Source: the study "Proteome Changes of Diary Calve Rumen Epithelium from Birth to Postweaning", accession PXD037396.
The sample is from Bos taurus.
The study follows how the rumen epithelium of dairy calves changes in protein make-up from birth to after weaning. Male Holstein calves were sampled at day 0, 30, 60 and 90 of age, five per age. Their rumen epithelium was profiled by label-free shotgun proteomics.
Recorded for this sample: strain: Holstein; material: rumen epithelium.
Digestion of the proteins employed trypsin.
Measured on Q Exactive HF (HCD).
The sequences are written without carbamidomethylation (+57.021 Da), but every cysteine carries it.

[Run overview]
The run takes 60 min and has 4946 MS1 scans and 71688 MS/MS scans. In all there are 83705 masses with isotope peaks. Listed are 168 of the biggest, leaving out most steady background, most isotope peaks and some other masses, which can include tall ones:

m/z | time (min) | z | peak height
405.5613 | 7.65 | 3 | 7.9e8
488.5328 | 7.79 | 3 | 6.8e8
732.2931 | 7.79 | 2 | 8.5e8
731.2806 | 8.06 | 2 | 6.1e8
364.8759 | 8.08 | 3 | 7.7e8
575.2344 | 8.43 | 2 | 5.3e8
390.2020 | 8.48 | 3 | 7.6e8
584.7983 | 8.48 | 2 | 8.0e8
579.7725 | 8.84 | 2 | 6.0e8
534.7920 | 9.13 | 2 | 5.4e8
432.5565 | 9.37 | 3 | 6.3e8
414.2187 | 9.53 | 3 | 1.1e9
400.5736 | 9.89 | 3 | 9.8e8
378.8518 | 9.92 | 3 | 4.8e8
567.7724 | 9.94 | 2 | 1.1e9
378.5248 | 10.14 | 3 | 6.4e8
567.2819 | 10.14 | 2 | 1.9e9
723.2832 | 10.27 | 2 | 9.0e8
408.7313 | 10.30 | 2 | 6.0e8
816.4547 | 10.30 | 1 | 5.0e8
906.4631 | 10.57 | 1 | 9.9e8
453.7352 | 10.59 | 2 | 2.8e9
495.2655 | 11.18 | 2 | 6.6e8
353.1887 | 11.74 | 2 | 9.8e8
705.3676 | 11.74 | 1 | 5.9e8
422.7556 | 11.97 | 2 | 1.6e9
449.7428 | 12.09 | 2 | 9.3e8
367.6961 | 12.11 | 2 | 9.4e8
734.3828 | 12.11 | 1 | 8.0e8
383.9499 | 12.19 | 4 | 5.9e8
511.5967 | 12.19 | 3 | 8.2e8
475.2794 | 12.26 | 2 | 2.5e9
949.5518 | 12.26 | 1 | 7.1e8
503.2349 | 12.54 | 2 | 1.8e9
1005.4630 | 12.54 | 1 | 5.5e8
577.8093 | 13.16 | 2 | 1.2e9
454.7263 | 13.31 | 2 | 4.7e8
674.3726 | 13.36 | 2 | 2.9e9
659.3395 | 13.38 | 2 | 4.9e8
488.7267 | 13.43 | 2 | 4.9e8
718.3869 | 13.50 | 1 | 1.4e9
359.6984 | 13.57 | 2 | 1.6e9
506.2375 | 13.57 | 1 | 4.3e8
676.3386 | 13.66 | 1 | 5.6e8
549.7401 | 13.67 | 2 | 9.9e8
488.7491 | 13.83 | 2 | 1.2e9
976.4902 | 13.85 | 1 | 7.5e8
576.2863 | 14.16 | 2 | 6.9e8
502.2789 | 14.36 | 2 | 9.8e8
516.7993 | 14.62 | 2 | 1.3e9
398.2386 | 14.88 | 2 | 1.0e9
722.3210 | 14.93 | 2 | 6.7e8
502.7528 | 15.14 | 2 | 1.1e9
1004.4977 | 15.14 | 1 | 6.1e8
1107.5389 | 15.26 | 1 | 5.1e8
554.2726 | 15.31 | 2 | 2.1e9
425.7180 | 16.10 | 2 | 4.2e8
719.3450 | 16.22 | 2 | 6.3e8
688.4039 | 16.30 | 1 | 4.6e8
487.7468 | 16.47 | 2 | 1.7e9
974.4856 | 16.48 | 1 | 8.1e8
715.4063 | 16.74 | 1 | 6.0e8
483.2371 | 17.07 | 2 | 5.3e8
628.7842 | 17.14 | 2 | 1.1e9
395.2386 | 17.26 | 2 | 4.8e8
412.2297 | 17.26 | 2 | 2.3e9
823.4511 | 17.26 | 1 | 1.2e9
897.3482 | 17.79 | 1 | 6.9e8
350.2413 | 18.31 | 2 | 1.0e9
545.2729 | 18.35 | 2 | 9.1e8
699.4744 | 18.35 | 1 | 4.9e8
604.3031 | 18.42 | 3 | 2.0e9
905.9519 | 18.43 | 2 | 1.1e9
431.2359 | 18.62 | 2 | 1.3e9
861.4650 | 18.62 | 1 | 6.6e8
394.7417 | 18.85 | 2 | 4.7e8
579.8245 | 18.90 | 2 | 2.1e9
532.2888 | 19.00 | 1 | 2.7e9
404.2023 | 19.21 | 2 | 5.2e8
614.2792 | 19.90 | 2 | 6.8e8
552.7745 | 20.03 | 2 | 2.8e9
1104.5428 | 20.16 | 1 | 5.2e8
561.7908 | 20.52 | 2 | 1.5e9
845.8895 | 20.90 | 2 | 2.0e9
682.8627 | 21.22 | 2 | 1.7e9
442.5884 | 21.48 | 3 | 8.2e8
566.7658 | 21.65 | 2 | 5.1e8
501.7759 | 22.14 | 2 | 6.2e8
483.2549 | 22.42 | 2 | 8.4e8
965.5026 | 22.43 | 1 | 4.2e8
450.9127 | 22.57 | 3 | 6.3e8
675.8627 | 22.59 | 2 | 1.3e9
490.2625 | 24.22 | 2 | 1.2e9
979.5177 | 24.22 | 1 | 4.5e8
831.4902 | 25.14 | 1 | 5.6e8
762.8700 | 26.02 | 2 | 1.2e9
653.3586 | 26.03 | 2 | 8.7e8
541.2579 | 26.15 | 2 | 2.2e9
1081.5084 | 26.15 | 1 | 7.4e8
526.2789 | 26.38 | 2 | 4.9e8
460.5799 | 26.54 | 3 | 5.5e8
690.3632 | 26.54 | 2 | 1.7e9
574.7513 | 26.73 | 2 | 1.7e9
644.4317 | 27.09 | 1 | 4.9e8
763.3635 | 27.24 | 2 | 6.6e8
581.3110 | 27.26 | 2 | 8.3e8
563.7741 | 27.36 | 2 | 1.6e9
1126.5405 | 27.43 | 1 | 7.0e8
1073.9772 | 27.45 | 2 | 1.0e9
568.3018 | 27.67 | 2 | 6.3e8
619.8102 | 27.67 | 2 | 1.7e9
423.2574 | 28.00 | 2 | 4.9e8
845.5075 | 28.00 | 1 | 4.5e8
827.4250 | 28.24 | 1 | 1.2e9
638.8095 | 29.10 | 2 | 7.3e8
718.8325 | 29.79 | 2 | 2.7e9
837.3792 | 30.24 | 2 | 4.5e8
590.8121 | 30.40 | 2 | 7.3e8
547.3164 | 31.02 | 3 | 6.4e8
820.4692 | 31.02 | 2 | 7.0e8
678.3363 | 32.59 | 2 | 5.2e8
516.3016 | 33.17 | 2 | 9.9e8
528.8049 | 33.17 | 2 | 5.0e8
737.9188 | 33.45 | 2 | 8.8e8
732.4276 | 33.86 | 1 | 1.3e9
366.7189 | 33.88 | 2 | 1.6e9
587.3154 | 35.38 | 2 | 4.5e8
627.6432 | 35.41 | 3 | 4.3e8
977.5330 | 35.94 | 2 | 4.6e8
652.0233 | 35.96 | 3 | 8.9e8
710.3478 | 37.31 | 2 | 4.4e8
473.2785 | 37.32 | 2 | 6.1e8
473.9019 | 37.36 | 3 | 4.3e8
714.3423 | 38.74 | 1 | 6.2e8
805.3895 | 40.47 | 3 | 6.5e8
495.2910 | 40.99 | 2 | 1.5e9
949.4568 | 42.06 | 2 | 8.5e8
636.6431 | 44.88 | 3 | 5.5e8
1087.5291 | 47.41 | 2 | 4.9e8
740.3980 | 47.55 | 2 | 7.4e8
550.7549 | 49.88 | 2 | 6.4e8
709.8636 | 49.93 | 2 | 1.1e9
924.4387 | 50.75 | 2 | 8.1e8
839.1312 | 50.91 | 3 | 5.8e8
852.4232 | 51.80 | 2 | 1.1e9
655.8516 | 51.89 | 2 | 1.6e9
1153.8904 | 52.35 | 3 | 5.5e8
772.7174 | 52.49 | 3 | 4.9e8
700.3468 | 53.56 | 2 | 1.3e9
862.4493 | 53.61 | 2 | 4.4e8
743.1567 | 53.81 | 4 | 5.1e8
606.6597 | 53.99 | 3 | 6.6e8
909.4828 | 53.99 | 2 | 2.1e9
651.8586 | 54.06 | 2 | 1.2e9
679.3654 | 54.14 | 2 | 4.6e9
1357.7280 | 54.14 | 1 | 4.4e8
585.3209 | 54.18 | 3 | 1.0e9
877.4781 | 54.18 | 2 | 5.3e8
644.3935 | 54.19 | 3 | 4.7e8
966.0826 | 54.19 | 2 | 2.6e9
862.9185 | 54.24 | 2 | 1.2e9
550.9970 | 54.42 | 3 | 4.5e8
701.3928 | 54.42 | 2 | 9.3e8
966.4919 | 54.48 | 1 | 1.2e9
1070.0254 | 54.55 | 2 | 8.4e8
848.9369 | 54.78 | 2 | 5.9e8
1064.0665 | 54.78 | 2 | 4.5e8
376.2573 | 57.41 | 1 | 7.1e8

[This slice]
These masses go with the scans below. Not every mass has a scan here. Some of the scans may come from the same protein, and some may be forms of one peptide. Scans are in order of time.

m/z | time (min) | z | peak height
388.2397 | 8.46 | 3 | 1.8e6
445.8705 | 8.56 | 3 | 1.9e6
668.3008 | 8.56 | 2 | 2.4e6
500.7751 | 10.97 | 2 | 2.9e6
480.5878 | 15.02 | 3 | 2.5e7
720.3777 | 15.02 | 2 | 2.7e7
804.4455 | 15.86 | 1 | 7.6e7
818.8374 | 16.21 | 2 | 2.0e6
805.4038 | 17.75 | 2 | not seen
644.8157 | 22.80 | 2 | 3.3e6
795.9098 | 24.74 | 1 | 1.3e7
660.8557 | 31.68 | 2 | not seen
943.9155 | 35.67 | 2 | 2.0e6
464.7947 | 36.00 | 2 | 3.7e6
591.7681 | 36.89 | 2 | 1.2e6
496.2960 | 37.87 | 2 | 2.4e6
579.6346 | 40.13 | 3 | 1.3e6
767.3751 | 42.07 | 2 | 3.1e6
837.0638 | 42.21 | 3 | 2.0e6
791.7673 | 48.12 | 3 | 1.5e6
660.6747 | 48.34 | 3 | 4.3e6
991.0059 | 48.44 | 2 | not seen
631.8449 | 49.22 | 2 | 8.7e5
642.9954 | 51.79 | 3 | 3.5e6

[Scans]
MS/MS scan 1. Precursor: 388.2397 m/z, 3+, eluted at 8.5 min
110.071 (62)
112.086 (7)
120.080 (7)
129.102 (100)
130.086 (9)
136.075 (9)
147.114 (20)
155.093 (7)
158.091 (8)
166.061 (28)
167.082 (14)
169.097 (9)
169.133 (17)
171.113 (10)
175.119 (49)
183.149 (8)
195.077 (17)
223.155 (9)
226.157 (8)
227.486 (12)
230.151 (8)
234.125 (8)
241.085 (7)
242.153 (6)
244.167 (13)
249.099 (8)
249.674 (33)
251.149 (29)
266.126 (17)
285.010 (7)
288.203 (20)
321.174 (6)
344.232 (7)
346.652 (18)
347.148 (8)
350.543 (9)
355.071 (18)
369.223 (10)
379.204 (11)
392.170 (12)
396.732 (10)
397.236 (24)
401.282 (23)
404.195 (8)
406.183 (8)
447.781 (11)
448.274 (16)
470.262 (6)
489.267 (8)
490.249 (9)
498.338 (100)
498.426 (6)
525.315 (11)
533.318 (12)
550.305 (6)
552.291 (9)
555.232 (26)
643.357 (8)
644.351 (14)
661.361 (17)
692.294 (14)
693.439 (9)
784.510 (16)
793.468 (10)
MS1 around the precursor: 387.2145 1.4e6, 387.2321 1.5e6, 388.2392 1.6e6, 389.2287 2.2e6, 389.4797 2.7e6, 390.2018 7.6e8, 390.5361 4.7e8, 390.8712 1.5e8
Shortlist:
  IHQGTKPILR: firm, 99%
Peak identities:
imm H 110.071
imm R-NH3 112.086
y1-NH3 158.091
y1 175.119
a2 223.155
y4++ 249.674
b2 251.149
y2 288.203
y9+++ 350.543
b3 379.204
y3 401.282
y8-H2O++ 447.781
y8-NH3++ 448.274
y4 498.338
y9++ 525.315
y7 784.510

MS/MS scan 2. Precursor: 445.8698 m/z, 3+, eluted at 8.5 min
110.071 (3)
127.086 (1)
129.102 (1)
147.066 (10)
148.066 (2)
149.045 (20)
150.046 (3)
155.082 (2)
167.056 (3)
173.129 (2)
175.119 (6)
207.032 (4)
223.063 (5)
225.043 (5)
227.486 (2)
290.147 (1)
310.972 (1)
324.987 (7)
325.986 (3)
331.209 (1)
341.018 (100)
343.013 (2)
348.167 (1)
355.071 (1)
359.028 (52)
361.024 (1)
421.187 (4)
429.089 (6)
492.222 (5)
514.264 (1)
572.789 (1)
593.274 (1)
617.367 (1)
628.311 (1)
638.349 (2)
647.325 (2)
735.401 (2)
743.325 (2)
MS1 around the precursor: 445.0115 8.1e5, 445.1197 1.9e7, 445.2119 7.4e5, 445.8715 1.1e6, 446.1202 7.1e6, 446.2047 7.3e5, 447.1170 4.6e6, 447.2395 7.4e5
Shortlist:
  IRDENDTAMDR: good, 90%
Peak identities:
b2-NH3++ 127.086
y1 175.119
y2 290.147
y3 421.187
y4 492.222
b4 514.264
y5 593.274
b5 628.311
b6 743.325

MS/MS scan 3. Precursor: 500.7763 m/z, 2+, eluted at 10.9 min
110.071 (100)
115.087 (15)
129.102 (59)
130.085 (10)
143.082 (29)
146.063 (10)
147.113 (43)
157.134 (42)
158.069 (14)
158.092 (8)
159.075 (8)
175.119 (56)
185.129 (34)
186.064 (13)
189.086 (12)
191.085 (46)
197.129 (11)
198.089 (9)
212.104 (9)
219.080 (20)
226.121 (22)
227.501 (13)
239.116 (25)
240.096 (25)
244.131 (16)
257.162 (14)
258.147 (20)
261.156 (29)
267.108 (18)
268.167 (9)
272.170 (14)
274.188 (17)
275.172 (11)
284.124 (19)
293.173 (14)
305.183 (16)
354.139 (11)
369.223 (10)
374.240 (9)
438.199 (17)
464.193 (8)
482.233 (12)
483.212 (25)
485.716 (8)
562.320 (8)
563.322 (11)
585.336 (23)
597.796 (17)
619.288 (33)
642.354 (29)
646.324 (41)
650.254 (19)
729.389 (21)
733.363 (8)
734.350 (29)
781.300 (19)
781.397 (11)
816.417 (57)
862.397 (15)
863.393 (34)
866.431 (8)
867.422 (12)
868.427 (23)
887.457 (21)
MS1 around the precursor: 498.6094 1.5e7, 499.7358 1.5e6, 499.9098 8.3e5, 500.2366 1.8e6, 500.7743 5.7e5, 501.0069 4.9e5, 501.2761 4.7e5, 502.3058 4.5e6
Shortlist:
  LASSGPGGNLK: firm, 98%
Peak identities:
y1-H2O 129.102
y1-NH3 130.085
y1 147.113
a2 157.134
b2 185.129
int(GPG) 212.104
y6++ 293.173
y3 374.240
y6 585.336
y7 642.354
y8 729.389
y9 816.417
y10 887.457

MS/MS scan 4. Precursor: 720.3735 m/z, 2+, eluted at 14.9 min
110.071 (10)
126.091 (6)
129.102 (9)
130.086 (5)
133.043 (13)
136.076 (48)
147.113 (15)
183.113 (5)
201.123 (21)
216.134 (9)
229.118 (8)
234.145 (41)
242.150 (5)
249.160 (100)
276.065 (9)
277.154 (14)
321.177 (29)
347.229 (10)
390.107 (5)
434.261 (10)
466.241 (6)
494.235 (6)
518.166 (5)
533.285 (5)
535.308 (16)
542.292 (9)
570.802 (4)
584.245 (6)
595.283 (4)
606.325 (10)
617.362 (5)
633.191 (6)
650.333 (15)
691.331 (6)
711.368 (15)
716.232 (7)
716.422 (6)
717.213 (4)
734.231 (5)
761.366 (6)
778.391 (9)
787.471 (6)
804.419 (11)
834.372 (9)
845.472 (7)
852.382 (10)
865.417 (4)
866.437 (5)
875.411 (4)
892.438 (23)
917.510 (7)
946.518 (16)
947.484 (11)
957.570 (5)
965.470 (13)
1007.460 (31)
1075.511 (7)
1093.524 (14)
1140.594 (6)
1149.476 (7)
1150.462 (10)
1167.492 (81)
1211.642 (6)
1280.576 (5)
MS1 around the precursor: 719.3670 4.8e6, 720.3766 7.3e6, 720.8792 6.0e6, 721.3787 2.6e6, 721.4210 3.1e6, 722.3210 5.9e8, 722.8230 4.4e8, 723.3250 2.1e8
Shortlist:
  EVAGHTEQLQISK: firm, 99%
Peak identities:
imm H 110.071
y1-H2O 129.102
y1-NH3 130.086
y1 147.113
a2 201.123
y2-H2O 216.134
b2 229.118
y2 234.145
y3 347.229
a5 466.241
b5 494.235
y9-H2O++ 533.285
y9++ 542.292
y10++ 570.802
b6 595.283
y11++ 606.325
precursor-H2O++ 711.368
y6 716.422
b8-H2O 834.372
y7 845.472
b8 852.382
y8 946.518
b9 965.470
b10-H2O 1075.511
b10 1093.524
y10 1140.594
y11 1211.642

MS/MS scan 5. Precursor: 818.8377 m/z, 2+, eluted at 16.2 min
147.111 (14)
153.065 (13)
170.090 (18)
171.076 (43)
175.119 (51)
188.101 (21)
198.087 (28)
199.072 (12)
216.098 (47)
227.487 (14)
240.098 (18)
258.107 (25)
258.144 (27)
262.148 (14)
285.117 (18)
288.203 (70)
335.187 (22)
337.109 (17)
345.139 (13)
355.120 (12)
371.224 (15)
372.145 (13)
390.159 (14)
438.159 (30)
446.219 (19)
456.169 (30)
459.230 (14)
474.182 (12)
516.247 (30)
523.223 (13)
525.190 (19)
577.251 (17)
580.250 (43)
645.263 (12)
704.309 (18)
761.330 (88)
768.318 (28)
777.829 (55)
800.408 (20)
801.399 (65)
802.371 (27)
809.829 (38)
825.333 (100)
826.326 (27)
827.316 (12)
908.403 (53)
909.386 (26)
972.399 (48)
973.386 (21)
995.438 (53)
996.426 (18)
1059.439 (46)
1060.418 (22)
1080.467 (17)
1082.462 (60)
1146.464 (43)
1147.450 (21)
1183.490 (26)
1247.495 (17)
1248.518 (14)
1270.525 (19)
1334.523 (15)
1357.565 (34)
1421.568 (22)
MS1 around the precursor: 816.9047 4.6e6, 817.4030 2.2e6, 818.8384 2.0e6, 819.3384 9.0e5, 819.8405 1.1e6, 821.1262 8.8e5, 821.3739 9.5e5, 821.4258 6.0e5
Shortlist:
  QSSSTSSFGGMGGGSM[Oxidation]R: firm, 98%
Peak identities:
y1 175.119
a2 188.101
b2-H2O 198.087
b2-NH3 199.072
b2 216.098
b3-H2O 285.117
b4-H2O 372.145
b4 390.159
y5-CH4SO 459.230
b5-NH3 474.182
y6-CH4SO 516.247
y5 523.223
y6 580.250
y8-CH4SO 704.309
y9-CH4SO 761.330
y8 768.318
precursor-H2O++ 809.829
y9 825.333
y10-CH4SO 908.403
y10 972.399
y11-CH4SO 995.438
y11 1059.439
y12-CH4SO 1082.462
y12 1146.464
y13 1247.495
y14 1334.523
y15 1421.568

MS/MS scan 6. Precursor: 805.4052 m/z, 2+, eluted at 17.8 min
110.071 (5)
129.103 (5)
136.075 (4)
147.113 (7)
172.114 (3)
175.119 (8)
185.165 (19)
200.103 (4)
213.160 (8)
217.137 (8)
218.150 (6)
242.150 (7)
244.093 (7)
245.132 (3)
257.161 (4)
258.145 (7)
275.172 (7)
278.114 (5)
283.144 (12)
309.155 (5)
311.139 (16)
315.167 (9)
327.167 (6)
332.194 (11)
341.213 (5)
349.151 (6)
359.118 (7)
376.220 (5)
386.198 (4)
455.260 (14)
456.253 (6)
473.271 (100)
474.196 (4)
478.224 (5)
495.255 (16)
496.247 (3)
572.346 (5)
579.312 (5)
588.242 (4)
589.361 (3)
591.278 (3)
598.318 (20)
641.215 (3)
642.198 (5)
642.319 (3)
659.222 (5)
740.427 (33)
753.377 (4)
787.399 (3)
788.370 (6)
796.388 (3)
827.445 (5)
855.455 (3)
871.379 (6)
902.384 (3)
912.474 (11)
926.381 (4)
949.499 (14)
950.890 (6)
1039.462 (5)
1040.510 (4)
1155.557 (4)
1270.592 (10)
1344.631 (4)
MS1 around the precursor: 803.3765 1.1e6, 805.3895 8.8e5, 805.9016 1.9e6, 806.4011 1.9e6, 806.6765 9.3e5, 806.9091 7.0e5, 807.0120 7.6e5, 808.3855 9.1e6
Shortlist:
  DTTQSKPVSSPFSTK: good, 90%
Peak identities:
y1-H2O 129.103
y1 147.113
y5 579.312
y7 753.377
precursor-H2O++ 796.388
y9 949.499
b13-H2O 1344.631
Probable co-eluting peptide: VLQDDQGDPAVPTQK [z=2] - b2 213.160, y2 275.172, y3 376.220, y4 473.271, y7 740.427, y8 855.455, b8 871.379, y9 912.474, b10 1039.462, y11 1155.557, y12 1270.592

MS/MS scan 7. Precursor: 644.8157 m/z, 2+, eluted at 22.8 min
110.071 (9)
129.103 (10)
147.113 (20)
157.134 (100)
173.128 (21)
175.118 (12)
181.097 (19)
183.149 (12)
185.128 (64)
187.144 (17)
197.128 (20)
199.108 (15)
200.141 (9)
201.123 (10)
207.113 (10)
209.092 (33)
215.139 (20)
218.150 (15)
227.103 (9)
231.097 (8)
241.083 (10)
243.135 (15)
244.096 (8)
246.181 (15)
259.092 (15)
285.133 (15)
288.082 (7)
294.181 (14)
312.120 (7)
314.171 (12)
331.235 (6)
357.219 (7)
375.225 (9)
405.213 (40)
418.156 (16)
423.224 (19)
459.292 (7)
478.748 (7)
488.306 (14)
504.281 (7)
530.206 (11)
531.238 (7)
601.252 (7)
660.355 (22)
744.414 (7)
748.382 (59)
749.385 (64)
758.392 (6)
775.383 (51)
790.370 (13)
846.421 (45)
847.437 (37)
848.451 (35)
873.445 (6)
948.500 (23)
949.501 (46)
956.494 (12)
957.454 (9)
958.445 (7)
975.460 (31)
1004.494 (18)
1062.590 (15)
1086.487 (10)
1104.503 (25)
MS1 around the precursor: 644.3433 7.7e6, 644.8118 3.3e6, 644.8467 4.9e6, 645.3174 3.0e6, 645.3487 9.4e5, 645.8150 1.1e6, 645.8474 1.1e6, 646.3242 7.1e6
Shortlist:
  ALEEAN[Deamidated]GDLEVK: firm, 99%
Peak identities:
y1-H2O 129.103
y1 147.113
a2 157.134
b2 185.128
y2 246.181
int(N[Deamidated]GD) 288.082
b3 314.171
y3 375.225
y4 488.306
y6 660.355
y7 775.383
y8 846.421
y9-H2O 957.454
y9-NH3 958.445
y9 975.460
y10-H2O 1086.487
y10 1104.503

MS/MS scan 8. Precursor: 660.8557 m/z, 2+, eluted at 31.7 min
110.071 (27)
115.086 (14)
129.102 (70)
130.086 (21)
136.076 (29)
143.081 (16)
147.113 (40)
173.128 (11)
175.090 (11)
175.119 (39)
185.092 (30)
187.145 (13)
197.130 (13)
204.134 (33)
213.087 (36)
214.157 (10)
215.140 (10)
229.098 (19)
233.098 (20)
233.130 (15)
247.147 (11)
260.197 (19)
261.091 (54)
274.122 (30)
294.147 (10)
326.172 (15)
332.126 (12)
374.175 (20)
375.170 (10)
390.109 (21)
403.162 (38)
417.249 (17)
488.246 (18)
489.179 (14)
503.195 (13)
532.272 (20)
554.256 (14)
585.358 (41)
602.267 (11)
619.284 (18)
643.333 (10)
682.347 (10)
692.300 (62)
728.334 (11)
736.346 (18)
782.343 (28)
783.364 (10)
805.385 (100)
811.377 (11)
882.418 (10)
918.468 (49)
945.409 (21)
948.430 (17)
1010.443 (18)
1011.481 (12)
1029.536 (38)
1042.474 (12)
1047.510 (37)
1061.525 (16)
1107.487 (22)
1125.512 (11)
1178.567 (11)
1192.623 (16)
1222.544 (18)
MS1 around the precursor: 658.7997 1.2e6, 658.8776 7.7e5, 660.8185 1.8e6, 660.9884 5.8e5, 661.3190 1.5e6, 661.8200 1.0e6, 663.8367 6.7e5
Shortlist:
  KYSEEVPDILK: firm, 99%
Peak identities:
y1-H2O 129.102
y1-NH3 130.086
imm Y 136.076
y1 147.113
y2 260.197
y5 585.358
b5-H2O 619.284
b6 736.346
b8 948.430
y9 1029.536
b9 1061.525
y10 1192.623
Probable co-eluting peptide: AAMEIICDNVGK [z=2] - b2 143.081, y2 204.134, b3 274.122, b4 403.162, y5 532.272, y6 692.300, y7 805.385, y8 918.468, y9 1047.510

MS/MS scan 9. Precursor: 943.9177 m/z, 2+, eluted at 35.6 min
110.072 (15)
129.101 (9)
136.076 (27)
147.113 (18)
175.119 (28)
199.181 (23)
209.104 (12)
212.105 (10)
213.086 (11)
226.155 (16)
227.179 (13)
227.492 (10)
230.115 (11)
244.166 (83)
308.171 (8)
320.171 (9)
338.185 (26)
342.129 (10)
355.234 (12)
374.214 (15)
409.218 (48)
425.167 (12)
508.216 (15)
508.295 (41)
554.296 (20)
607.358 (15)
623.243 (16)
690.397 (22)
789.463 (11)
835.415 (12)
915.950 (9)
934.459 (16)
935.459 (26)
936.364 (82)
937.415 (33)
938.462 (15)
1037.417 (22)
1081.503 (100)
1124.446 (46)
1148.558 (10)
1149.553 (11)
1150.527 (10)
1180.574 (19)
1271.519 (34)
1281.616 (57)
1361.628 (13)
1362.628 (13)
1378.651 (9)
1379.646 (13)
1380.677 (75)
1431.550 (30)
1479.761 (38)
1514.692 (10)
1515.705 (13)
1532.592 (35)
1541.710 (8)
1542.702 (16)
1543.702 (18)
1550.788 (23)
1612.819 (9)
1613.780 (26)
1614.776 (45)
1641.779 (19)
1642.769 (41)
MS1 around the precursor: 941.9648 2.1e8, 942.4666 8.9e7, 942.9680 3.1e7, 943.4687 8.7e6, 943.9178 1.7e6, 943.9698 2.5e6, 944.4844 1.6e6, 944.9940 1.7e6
Shortlist:
  LLQTCFSTPTDDSMDR: firm, 99%
Peak identities:
y1 175.119
a2 199.181
b3 355.234
y4 508.216
y5 623.243
y8 936.364
y9 1037.417
y10 1124.446
b10 1149.553
y11 1271.519
y12 1431.550
y13 1532.592

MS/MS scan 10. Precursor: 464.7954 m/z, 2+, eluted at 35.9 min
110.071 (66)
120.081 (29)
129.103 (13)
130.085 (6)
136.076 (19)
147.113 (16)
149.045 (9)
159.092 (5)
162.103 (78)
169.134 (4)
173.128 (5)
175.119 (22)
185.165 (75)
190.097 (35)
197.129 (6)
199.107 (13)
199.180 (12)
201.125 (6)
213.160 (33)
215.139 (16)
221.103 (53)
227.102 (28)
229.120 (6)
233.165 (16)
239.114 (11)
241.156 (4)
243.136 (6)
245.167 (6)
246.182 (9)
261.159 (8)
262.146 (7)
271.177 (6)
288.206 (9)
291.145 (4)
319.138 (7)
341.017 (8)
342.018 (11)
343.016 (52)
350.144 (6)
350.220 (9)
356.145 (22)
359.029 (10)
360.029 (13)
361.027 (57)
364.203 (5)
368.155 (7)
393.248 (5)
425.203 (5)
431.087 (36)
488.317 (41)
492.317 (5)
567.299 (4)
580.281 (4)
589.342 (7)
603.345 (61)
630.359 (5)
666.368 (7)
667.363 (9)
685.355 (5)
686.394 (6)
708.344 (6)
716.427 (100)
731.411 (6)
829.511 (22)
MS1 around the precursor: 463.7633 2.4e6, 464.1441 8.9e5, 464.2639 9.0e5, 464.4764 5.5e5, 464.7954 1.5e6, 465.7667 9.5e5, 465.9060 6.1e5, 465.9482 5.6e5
Shortlist:
  VLIDTVIR: firm, 99%
Peak identities:
y1 175.119
a2 185.165
b2 213.160
y2-NH3 271.177
y2 288.206
y4 488.317
y5 603.345
y6 716.427
y7 829.511

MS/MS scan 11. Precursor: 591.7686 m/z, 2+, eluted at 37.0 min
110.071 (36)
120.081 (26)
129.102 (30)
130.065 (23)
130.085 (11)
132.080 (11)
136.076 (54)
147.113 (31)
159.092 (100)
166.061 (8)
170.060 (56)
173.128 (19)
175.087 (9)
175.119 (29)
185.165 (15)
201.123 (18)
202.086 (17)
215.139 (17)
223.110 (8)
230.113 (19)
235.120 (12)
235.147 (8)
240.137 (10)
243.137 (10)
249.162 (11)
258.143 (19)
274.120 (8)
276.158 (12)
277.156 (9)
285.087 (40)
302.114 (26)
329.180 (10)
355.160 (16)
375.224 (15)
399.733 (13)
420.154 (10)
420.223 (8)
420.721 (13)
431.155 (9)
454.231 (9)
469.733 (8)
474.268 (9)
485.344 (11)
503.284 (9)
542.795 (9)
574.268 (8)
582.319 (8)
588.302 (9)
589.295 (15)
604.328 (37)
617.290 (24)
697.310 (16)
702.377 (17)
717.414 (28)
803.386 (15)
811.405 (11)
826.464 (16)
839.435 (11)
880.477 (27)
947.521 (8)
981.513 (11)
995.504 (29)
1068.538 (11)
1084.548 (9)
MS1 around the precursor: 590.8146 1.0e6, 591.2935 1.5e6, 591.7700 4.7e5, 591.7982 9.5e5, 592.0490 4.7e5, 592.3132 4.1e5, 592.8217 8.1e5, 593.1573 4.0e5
Shortlist: no reliable match
Some peaks fit a peptide that may have been co-isolated: WDYLTQVEK [z=2] - y1 147.113, y2 276.158, b2 302.114, y3 375.224, y4 503.284, y5 604.328, y6 717.414, y7 880.477, y8 995.504

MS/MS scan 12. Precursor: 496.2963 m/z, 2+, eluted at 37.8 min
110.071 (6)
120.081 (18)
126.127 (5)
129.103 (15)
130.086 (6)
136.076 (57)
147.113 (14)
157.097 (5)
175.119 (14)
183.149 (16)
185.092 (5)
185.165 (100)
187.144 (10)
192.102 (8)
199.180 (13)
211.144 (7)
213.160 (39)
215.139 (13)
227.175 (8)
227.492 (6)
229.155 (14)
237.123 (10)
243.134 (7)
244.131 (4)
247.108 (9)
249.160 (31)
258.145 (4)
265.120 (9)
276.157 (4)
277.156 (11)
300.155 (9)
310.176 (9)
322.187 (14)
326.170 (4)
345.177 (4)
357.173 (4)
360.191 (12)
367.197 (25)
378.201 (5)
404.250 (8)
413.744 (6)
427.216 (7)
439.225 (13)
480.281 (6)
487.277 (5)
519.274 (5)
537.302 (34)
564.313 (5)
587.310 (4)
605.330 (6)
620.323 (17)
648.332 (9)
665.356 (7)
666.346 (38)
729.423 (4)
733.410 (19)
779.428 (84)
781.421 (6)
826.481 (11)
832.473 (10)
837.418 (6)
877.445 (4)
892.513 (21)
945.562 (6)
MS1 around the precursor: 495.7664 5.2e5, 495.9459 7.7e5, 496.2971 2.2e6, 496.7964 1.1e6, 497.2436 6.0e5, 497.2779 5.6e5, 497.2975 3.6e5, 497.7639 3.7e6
Shortlist:
  VLLEGLGYK: firm, 99%
Peak identities:
y1-H2O 129.103
y1-NH3 130.086
imm Y 136.076
y1 147.113
a2 185.165
int(LL-CO) 199.180
b2 213.160
int(LE-CO) 215.139
int(LL) 227.175
int(LE) 243.134
int(LEG) 300.155
y2 310.176
y3 367.197
y4 480.281
y5 537.302
y6-H2O 648.332
y6 666.346
y7 779.428
y8 892.513

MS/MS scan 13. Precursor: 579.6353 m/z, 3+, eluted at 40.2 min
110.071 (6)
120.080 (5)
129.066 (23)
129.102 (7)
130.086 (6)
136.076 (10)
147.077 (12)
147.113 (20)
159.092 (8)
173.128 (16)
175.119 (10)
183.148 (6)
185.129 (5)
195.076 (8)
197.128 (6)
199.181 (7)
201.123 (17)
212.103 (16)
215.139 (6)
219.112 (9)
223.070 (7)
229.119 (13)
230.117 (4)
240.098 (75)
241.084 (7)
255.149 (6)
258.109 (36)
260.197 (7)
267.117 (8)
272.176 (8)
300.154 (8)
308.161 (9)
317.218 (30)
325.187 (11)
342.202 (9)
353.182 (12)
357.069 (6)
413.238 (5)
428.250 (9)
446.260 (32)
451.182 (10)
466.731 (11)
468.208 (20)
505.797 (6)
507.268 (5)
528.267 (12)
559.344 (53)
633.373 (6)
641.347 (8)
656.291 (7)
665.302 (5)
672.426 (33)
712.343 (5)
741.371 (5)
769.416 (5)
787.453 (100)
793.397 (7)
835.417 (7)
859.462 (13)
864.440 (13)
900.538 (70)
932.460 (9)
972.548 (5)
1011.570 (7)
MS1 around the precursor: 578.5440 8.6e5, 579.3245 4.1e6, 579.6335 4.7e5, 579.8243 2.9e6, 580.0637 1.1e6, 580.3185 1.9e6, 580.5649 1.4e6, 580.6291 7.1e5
Shortlist:
  SLLALEAFHVSHPCR: tentative, 60%
Peak identities:
imm H 110.071
imm F 120.080
a2 173.128
y1 175.119
b2 201.123
y5 656.291
y12++ 712.343
Probable co-eluting peptide: EQIDIIEGIK [z=2] - y1 147.113, b2 258.109, y2 260.197, y3 317.218, y4 446.260, y5 559.344, y6 672.426, y7 787.453, y8 900.538

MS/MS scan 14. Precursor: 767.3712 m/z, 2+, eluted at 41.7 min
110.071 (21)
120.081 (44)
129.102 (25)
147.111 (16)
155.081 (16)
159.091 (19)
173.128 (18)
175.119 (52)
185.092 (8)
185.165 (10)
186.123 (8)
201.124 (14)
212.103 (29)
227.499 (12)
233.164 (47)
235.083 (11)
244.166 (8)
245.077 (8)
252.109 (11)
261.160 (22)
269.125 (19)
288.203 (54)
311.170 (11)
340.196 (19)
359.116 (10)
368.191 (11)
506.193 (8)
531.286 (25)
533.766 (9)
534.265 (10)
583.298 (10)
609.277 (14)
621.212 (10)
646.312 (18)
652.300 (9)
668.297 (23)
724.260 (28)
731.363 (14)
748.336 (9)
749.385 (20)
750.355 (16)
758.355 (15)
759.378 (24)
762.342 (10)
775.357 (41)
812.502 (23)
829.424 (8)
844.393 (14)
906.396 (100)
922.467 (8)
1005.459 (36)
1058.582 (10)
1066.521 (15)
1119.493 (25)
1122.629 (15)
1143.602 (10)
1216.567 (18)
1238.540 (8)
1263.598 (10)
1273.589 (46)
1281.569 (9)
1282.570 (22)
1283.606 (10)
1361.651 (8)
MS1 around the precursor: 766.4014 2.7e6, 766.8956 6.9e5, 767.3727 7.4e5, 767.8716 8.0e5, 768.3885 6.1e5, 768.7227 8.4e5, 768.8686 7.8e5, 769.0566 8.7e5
Shortlist:
  FLGPNVMEDQDLR: firm, 99%
Peak identities:
imm F 120.081
int(GP) 155.081
y1 175.119
int(PN) 212.103
a2 233.164
int(ED) 245.077
b2 261.160
int(GPN) 269.125
y2 288.203
int(PNV) 311.170
int(DQD) 359.116
int(GPNV) 368.191
y4 531.286
y5 646.312
precursor-H2O++ 758.355
b7 759.378
y6 775.357
y7 906.396
y8 1005.459
y9 1119.493
y10 1216.567
y11 1273.589

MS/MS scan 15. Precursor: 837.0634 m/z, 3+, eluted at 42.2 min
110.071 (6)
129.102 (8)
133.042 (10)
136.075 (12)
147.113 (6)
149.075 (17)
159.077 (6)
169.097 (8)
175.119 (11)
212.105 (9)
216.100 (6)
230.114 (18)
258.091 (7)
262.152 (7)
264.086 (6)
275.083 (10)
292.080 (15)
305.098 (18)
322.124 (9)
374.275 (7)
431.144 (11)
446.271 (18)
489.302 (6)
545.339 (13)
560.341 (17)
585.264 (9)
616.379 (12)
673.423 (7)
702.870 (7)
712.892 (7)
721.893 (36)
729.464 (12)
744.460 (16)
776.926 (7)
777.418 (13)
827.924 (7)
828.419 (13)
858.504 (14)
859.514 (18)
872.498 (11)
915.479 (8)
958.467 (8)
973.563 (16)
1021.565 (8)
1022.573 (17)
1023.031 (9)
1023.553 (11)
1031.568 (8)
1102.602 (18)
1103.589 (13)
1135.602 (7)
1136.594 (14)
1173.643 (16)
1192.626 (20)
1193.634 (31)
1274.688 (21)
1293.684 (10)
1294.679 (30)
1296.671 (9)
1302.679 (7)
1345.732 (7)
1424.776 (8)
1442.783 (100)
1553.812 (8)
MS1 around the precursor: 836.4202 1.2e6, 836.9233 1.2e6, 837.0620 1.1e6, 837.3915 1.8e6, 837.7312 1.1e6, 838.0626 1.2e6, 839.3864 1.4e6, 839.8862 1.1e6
Shortlist:
  [Acetyl]-MMCGGTSATQPATAETQAIADKVK: firm, 99%
Peak identities:
y1-H2O 129.102
imm C(cam) 133.042
y1 147.113
int(GT) 159.077
int(PA) 169.097
int(TQ-H2O) 212.105
int(TQ) 230.114
int(CGG) 275.083
int(MC) 292.080
b2 305.098
y3 374.275
y4 489.302
y5 560.341
y6 673.423
y14-H2O++ 712.892
y14++ 721.893
y7 744.460
y15-H2O++ 776.926
y15-NH3++ 777.418
y16-NH3++ 827.924
y16-NH3++ iso1 828.419
y18++ 915.479
y9 973.563
y21++ 1023.031
y10 1102.602
y11 1173.643
y12 1274.688
y13 1345.732
y14-H2O 1424.776
y14 1442.783
y15-NH3 1553.812
Probable co-eluting peptide: YSQTGNYELAVALSR [z=2] - y1 175.119, y2 262.152, y4 446.271, y5 545.339, y6 616.379, y7 729.464, y8 858.504, y9 1021.565, y10 1135.602, y11 1192.626, y12 1293.684

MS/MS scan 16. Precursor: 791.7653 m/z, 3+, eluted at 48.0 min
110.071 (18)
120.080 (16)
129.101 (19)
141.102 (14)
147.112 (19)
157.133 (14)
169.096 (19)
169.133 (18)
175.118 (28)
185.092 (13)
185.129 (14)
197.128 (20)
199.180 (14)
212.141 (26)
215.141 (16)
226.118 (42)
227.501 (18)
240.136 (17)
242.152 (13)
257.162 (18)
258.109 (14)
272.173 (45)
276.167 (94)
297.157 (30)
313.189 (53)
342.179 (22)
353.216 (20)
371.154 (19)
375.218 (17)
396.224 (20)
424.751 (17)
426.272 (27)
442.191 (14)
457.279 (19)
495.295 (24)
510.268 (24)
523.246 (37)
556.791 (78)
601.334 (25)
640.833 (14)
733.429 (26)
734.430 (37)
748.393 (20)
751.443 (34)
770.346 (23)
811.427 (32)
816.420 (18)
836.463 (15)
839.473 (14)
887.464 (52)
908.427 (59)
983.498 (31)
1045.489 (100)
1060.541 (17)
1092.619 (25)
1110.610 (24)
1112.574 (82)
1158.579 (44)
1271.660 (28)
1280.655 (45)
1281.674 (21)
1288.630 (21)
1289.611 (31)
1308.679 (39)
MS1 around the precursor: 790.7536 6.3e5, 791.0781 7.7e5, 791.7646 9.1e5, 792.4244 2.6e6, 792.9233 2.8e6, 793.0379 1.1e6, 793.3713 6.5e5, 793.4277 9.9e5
Shortlist:
  QKPQAVVPPFPAPQAMLDNPVK with an M+1 precursor: good, 90%
Peak identities:
b2-H2O++ 120.080
y1-H2O 129.101
y1 147.112
b3-NH3++ 169.096
b2-NH3 240.136
b2 257.162
int(PQA) 297.157
int(PPF) 342.179
int(PQAV) 396.224
b8++ 424.751
y4 457.279
int(PQAVV) 495.295
int(PPFPA) 510.268
y10++ 556.791
y12++ 640.833
b7-H2O 733.429
b7-NH3 734.430
b7 751.443
y15++ 811.427
y7 816.420
y8 887.464
b10 1092.619
y10 1112.574
y12 1280.655

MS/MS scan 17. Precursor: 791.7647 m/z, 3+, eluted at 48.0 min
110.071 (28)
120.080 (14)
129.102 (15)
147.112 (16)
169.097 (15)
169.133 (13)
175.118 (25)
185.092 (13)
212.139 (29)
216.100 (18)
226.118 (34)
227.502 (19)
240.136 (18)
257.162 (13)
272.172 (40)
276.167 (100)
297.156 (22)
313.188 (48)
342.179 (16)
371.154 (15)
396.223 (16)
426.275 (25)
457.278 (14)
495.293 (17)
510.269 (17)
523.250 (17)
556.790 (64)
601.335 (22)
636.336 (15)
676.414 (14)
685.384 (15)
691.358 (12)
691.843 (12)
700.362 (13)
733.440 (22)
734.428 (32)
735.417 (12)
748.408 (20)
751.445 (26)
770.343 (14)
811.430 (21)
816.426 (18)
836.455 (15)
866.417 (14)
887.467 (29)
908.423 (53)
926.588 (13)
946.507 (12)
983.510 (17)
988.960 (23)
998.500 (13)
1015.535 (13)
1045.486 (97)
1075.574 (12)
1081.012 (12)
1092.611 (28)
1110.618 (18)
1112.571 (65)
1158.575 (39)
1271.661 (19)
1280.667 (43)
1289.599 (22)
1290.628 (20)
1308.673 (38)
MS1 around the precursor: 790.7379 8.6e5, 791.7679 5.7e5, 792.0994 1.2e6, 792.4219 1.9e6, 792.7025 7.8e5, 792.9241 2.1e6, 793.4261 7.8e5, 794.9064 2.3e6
Shortlist:
  QKPQAVVPPFPAPQAMLDNPVK with an M+1 precursor: good, 90%
Peak identities:
b2-H2O++ 120.080
y1-H2O 129.102
y1 147.112
b3-NH3++ 169.097
b2-NH3 240.136
b2 257.162
int(PQA) 297.156
int(PPF) 342.179
int(PQAV) 396.223
y4 457.278
int(PQAVV) 495.293
int(PPFPA) 510.269
y10++ 556.790
y6 685.384
b7-H2O 733.440
b7-NH3 734.428
b7 751.445
y15++ 811.430
y7 816.426
y8 887.467
y9-NH3 998.500
y9 1015.535
b10-NH3 1075.574
b10 1092.611
y10 1112.571
y12 1280.667

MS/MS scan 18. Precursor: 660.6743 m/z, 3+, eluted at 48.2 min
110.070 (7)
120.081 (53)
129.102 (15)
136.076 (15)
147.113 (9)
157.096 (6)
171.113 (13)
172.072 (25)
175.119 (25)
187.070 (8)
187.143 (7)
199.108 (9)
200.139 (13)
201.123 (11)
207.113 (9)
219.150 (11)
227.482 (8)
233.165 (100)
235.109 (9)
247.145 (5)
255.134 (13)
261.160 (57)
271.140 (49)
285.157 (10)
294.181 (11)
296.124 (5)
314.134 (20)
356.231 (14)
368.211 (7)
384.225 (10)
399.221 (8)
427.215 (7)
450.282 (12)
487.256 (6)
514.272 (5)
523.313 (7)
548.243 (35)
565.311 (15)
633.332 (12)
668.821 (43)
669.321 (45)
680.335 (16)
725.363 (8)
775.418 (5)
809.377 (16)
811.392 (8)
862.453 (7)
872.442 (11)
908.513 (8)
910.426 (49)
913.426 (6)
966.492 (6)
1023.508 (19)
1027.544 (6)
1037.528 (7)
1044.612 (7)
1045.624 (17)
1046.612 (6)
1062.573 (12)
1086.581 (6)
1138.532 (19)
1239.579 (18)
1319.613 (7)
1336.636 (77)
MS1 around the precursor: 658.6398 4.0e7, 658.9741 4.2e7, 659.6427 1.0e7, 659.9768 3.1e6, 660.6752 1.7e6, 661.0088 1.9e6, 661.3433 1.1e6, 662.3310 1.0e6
Shortlist:
  LFVGNLPTDITEDDFKR: firm, 99%
Peak identities:
imm F 120.081
int(VG-CO) 129.102
int(VG) 157.096
int(PT-CO) 171.113
int(GN) 172.072
y1 175.119
int(PT) 199.108
int(FV-CO) 219.150
a2 233.165
int(FV) 247.145
b2 261.160
int(VGN) 271.140
int(GNL) 285.157
int(PTD-H2O) 296.124
int(PTD) 314.134
int(VGNL) 384.225
int(LPTD) 427.215
y3 450.282
y4 565.311
y11++ 668.821
y11++ iso1 669.321
y5 680.335
y12++ 725.363
y6 809.377
y7 910.426
y8 1023.508
y9 1138.532
y10 1239.579
y11-NH3 1319.613
y11 1336.636

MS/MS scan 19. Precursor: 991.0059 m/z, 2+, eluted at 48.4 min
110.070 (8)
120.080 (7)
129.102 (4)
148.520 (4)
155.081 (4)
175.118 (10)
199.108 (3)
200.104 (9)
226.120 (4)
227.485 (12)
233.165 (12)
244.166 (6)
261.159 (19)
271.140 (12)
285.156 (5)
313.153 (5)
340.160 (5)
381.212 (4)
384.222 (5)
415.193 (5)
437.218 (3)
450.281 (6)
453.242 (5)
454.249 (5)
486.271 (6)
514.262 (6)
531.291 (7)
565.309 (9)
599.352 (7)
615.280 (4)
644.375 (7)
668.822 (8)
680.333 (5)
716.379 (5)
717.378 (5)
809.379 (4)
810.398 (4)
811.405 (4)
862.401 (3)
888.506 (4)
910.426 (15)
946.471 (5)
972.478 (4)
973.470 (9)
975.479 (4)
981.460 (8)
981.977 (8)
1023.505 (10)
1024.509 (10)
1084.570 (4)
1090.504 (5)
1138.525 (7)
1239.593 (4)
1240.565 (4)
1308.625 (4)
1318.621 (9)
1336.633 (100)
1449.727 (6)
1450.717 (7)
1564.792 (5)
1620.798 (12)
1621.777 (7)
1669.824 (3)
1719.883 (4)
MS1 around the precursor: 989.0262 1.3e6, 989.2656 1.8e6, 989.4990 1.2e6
Shortlist:
  LFVGNLPTDITEDDFKR with an M+1 precursor: firm, 99%
Peak identities:
imm F 120.080
y1 175.118
int(PT) 199.108
a2 233.165
b2 261.159
int(VGN) 271.140
int(GNL) 285.156
int(VGNL) 384.222
y3 450.281
b5-NH3 514.262
b5 531.291
y4 565.309
b6 644.375
y11++ 668.822
y5 680.333
y6 809.379
y7 910.426
y8 1023.505
y8 iso1 1024.509
y9 1138.525
y10 1239.593
y11-H2O 1318.621
y11 1336.633
y12 1449.727

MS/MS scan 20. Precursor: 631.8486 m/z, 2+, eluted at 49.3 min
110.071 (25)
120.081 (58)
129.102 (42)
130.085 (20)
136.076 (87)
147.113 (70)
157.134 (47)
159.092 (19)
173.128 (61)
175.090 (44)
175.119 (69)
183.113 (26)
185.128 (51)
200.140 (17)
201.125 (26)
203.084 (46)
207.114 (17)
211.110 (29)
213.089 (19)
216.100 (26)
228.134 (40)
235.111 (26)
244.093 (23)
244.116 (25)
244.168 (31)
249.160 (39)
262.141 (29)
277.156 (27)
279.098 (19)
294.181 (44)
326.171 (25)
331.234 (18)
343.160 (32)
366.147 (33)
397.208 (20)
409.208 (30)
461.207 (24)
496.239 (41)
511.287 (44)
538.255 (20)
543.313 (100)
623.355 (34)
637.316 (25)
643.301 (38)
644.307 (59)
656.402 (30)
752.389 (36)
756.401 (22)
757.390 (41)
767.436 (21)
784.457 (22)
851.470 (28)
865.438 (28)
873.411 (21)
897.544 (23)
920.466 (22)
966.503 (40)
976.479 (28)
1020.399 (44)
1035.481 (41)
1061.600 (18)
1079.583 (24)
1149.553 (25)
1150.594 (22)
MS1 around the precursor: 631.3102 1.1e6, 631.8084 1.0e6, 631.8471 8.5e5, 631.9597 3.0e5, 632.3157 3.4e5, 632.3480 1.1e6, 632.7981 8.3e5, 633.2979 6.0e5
Shortlist:
  MAYLQIPDIAK: good, 90%
Peak identities:
y1-H2O 129.102
y1-NH3 130.085
imm Y 136.076
y1 147.113
a2 175.090
y2-H2O 200.140
y2-NH3 201.125
b2 203.084
int(IPD) 326.171
y3 331.234
b3 366.147
int(PDIA) 397.208
y5 543.313
y6 656.402
y7-NH3 767.436
y7 784.457
y8 897.544

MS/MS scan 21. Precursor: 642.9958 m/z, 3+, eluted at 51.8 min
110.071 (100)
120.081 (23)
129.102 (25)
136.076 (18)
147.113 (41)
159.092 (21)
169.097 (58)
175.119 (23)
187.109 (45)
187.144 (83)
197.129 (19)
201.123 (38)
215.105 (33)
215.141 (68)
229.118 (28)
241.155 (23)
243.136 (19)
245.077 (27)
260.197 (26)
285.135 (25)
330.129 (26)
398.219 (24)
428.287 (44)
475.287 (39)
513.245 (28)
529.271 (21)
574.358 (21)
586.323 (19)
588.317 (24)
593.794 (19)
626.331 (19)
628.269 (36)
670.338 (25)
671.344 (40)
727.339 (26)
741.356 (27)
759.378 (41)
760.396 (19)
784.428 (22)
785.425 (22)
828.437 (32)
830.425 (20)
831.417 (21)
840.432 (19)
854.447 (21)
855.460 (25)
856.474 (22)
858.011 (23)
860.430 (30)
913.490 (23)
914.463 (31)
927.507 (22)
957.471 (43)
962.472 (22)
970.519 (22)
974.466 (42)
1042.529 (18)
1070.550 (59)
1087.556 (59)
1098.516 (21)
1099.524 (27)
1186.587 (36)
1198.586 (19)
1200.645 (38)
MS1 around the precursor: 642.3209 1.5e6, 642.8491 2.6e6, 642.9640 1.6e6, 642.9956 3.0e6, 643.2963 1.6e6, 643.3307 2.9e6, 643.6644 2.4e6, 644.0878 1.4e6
Shortlist:
  VDDIFHILNTGNCPALK: firm, 99%
Peak identities:
imm H 110.071
imm F 120.081
y1-H2O 129.102
y1 147.113
a2 187.109
b2 215.105
y2 260.197
b3 330.129
int(IFH) 398.219
y4 428.287
int(DIFH) 513.245
y5 588.317
b12++ 670.338
b6 727.339
b13-H2O++ 741.356
y7 759.378
b7 840.432
y8 860.430
y16++ 914.463
y9 974.466
y10-NH3 1070.550
y10 1087.556
y11 1200.645

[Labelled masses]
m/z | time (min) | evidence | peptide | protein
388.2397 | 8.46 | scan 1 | IHQGTKPILR | CLCA1
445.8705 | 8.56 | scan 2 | IRDENDTAMDR | CASP1
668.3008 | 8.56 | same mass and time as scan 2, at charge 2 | IRDENDTAMDR | CASP1
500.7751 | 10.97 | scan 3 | LASSGPGGNLK | CASP1
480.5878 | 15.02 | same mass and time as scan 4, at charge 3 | EVAGHTEQLQISK | KRT19 (or a close relative)
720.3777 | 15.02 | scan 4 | EVAGHTEQLQISK | KRT19 (or a close relative)
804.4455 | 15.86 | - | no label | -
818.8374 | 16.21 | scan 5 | QSSSTSSFGGMGGGSM[Oxidation]R | KRT19 (or a close relative)
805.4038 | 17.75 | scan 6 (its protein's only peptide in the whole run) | DTTQSKPVSSPFSTK | NUP50 (rests on one peptide)
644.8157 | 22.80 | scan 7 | ALEEAN[Deamidated]GDLEVK | KRT19 (or a close relative)
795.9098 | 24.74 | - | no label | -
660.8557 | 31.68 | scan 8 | KYSEEVPDILK | CASP1
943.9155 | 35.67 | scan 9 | LLQTCFSTPTDDSMDR | HSPBP1
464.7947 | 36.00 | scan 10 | VLIDTVIR | CASP1
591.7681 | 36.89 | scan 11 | no label | -
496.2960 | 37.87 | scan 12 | VLLEGLGYK | CASP1
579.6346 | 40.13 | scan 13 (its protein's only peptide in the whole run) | SLLALEAFHVSHPCR (uncertain) | GSTZ1, if the peptide is right (rests on one peptide)
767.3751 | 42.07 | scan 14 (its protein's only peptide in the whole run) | FLGPNVMEDQDLR | ANKS1A (rests on one peptide)
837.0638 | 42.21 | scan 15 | [Acetyl]-MMCGGTSATQPATAETQAIADKVK | CSTB
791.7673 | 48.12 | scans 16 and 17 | QKPQAVVPPFPAPQAMLDNPVK with an M+1 precursor | CASP1
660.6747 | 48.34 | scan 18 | LFVGNLPTDITEDDFKR | PSPC1
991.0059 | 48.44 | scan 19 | LFVGNLPTDITEDDFKR with an M+1 precursor | PSPC1
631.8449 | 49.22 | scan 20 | MAYLQIPDIAK | CLCA1
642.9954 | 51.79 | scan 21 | VDDIFHILNTGNCPALK | CASP1

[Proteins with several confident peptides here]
- Scans 1 and 20: 2 peptides of Calcium-activated chloride channel regulator 1 (CLCA1, F1MGZ5). These scans cover residues 550-560 and 614-623 of its 909 residues.
- Scans 2, 3, 8, 10, 12, 16, 17 and 21: 7 peptides of Caspase-1 (CASP1, A0A3Q1MFA5). These scans cover residues 43-53, 56-63, 101-133, 190-198 and 246-273 of its 403 residues.
- Scans 4, 5 and 7: 3 peptides of Keratin, type I cytoskeletal 19 (KRT19, P08728). These scans cover residues 8-24, 99-110 and 280-292 of its 399 residues.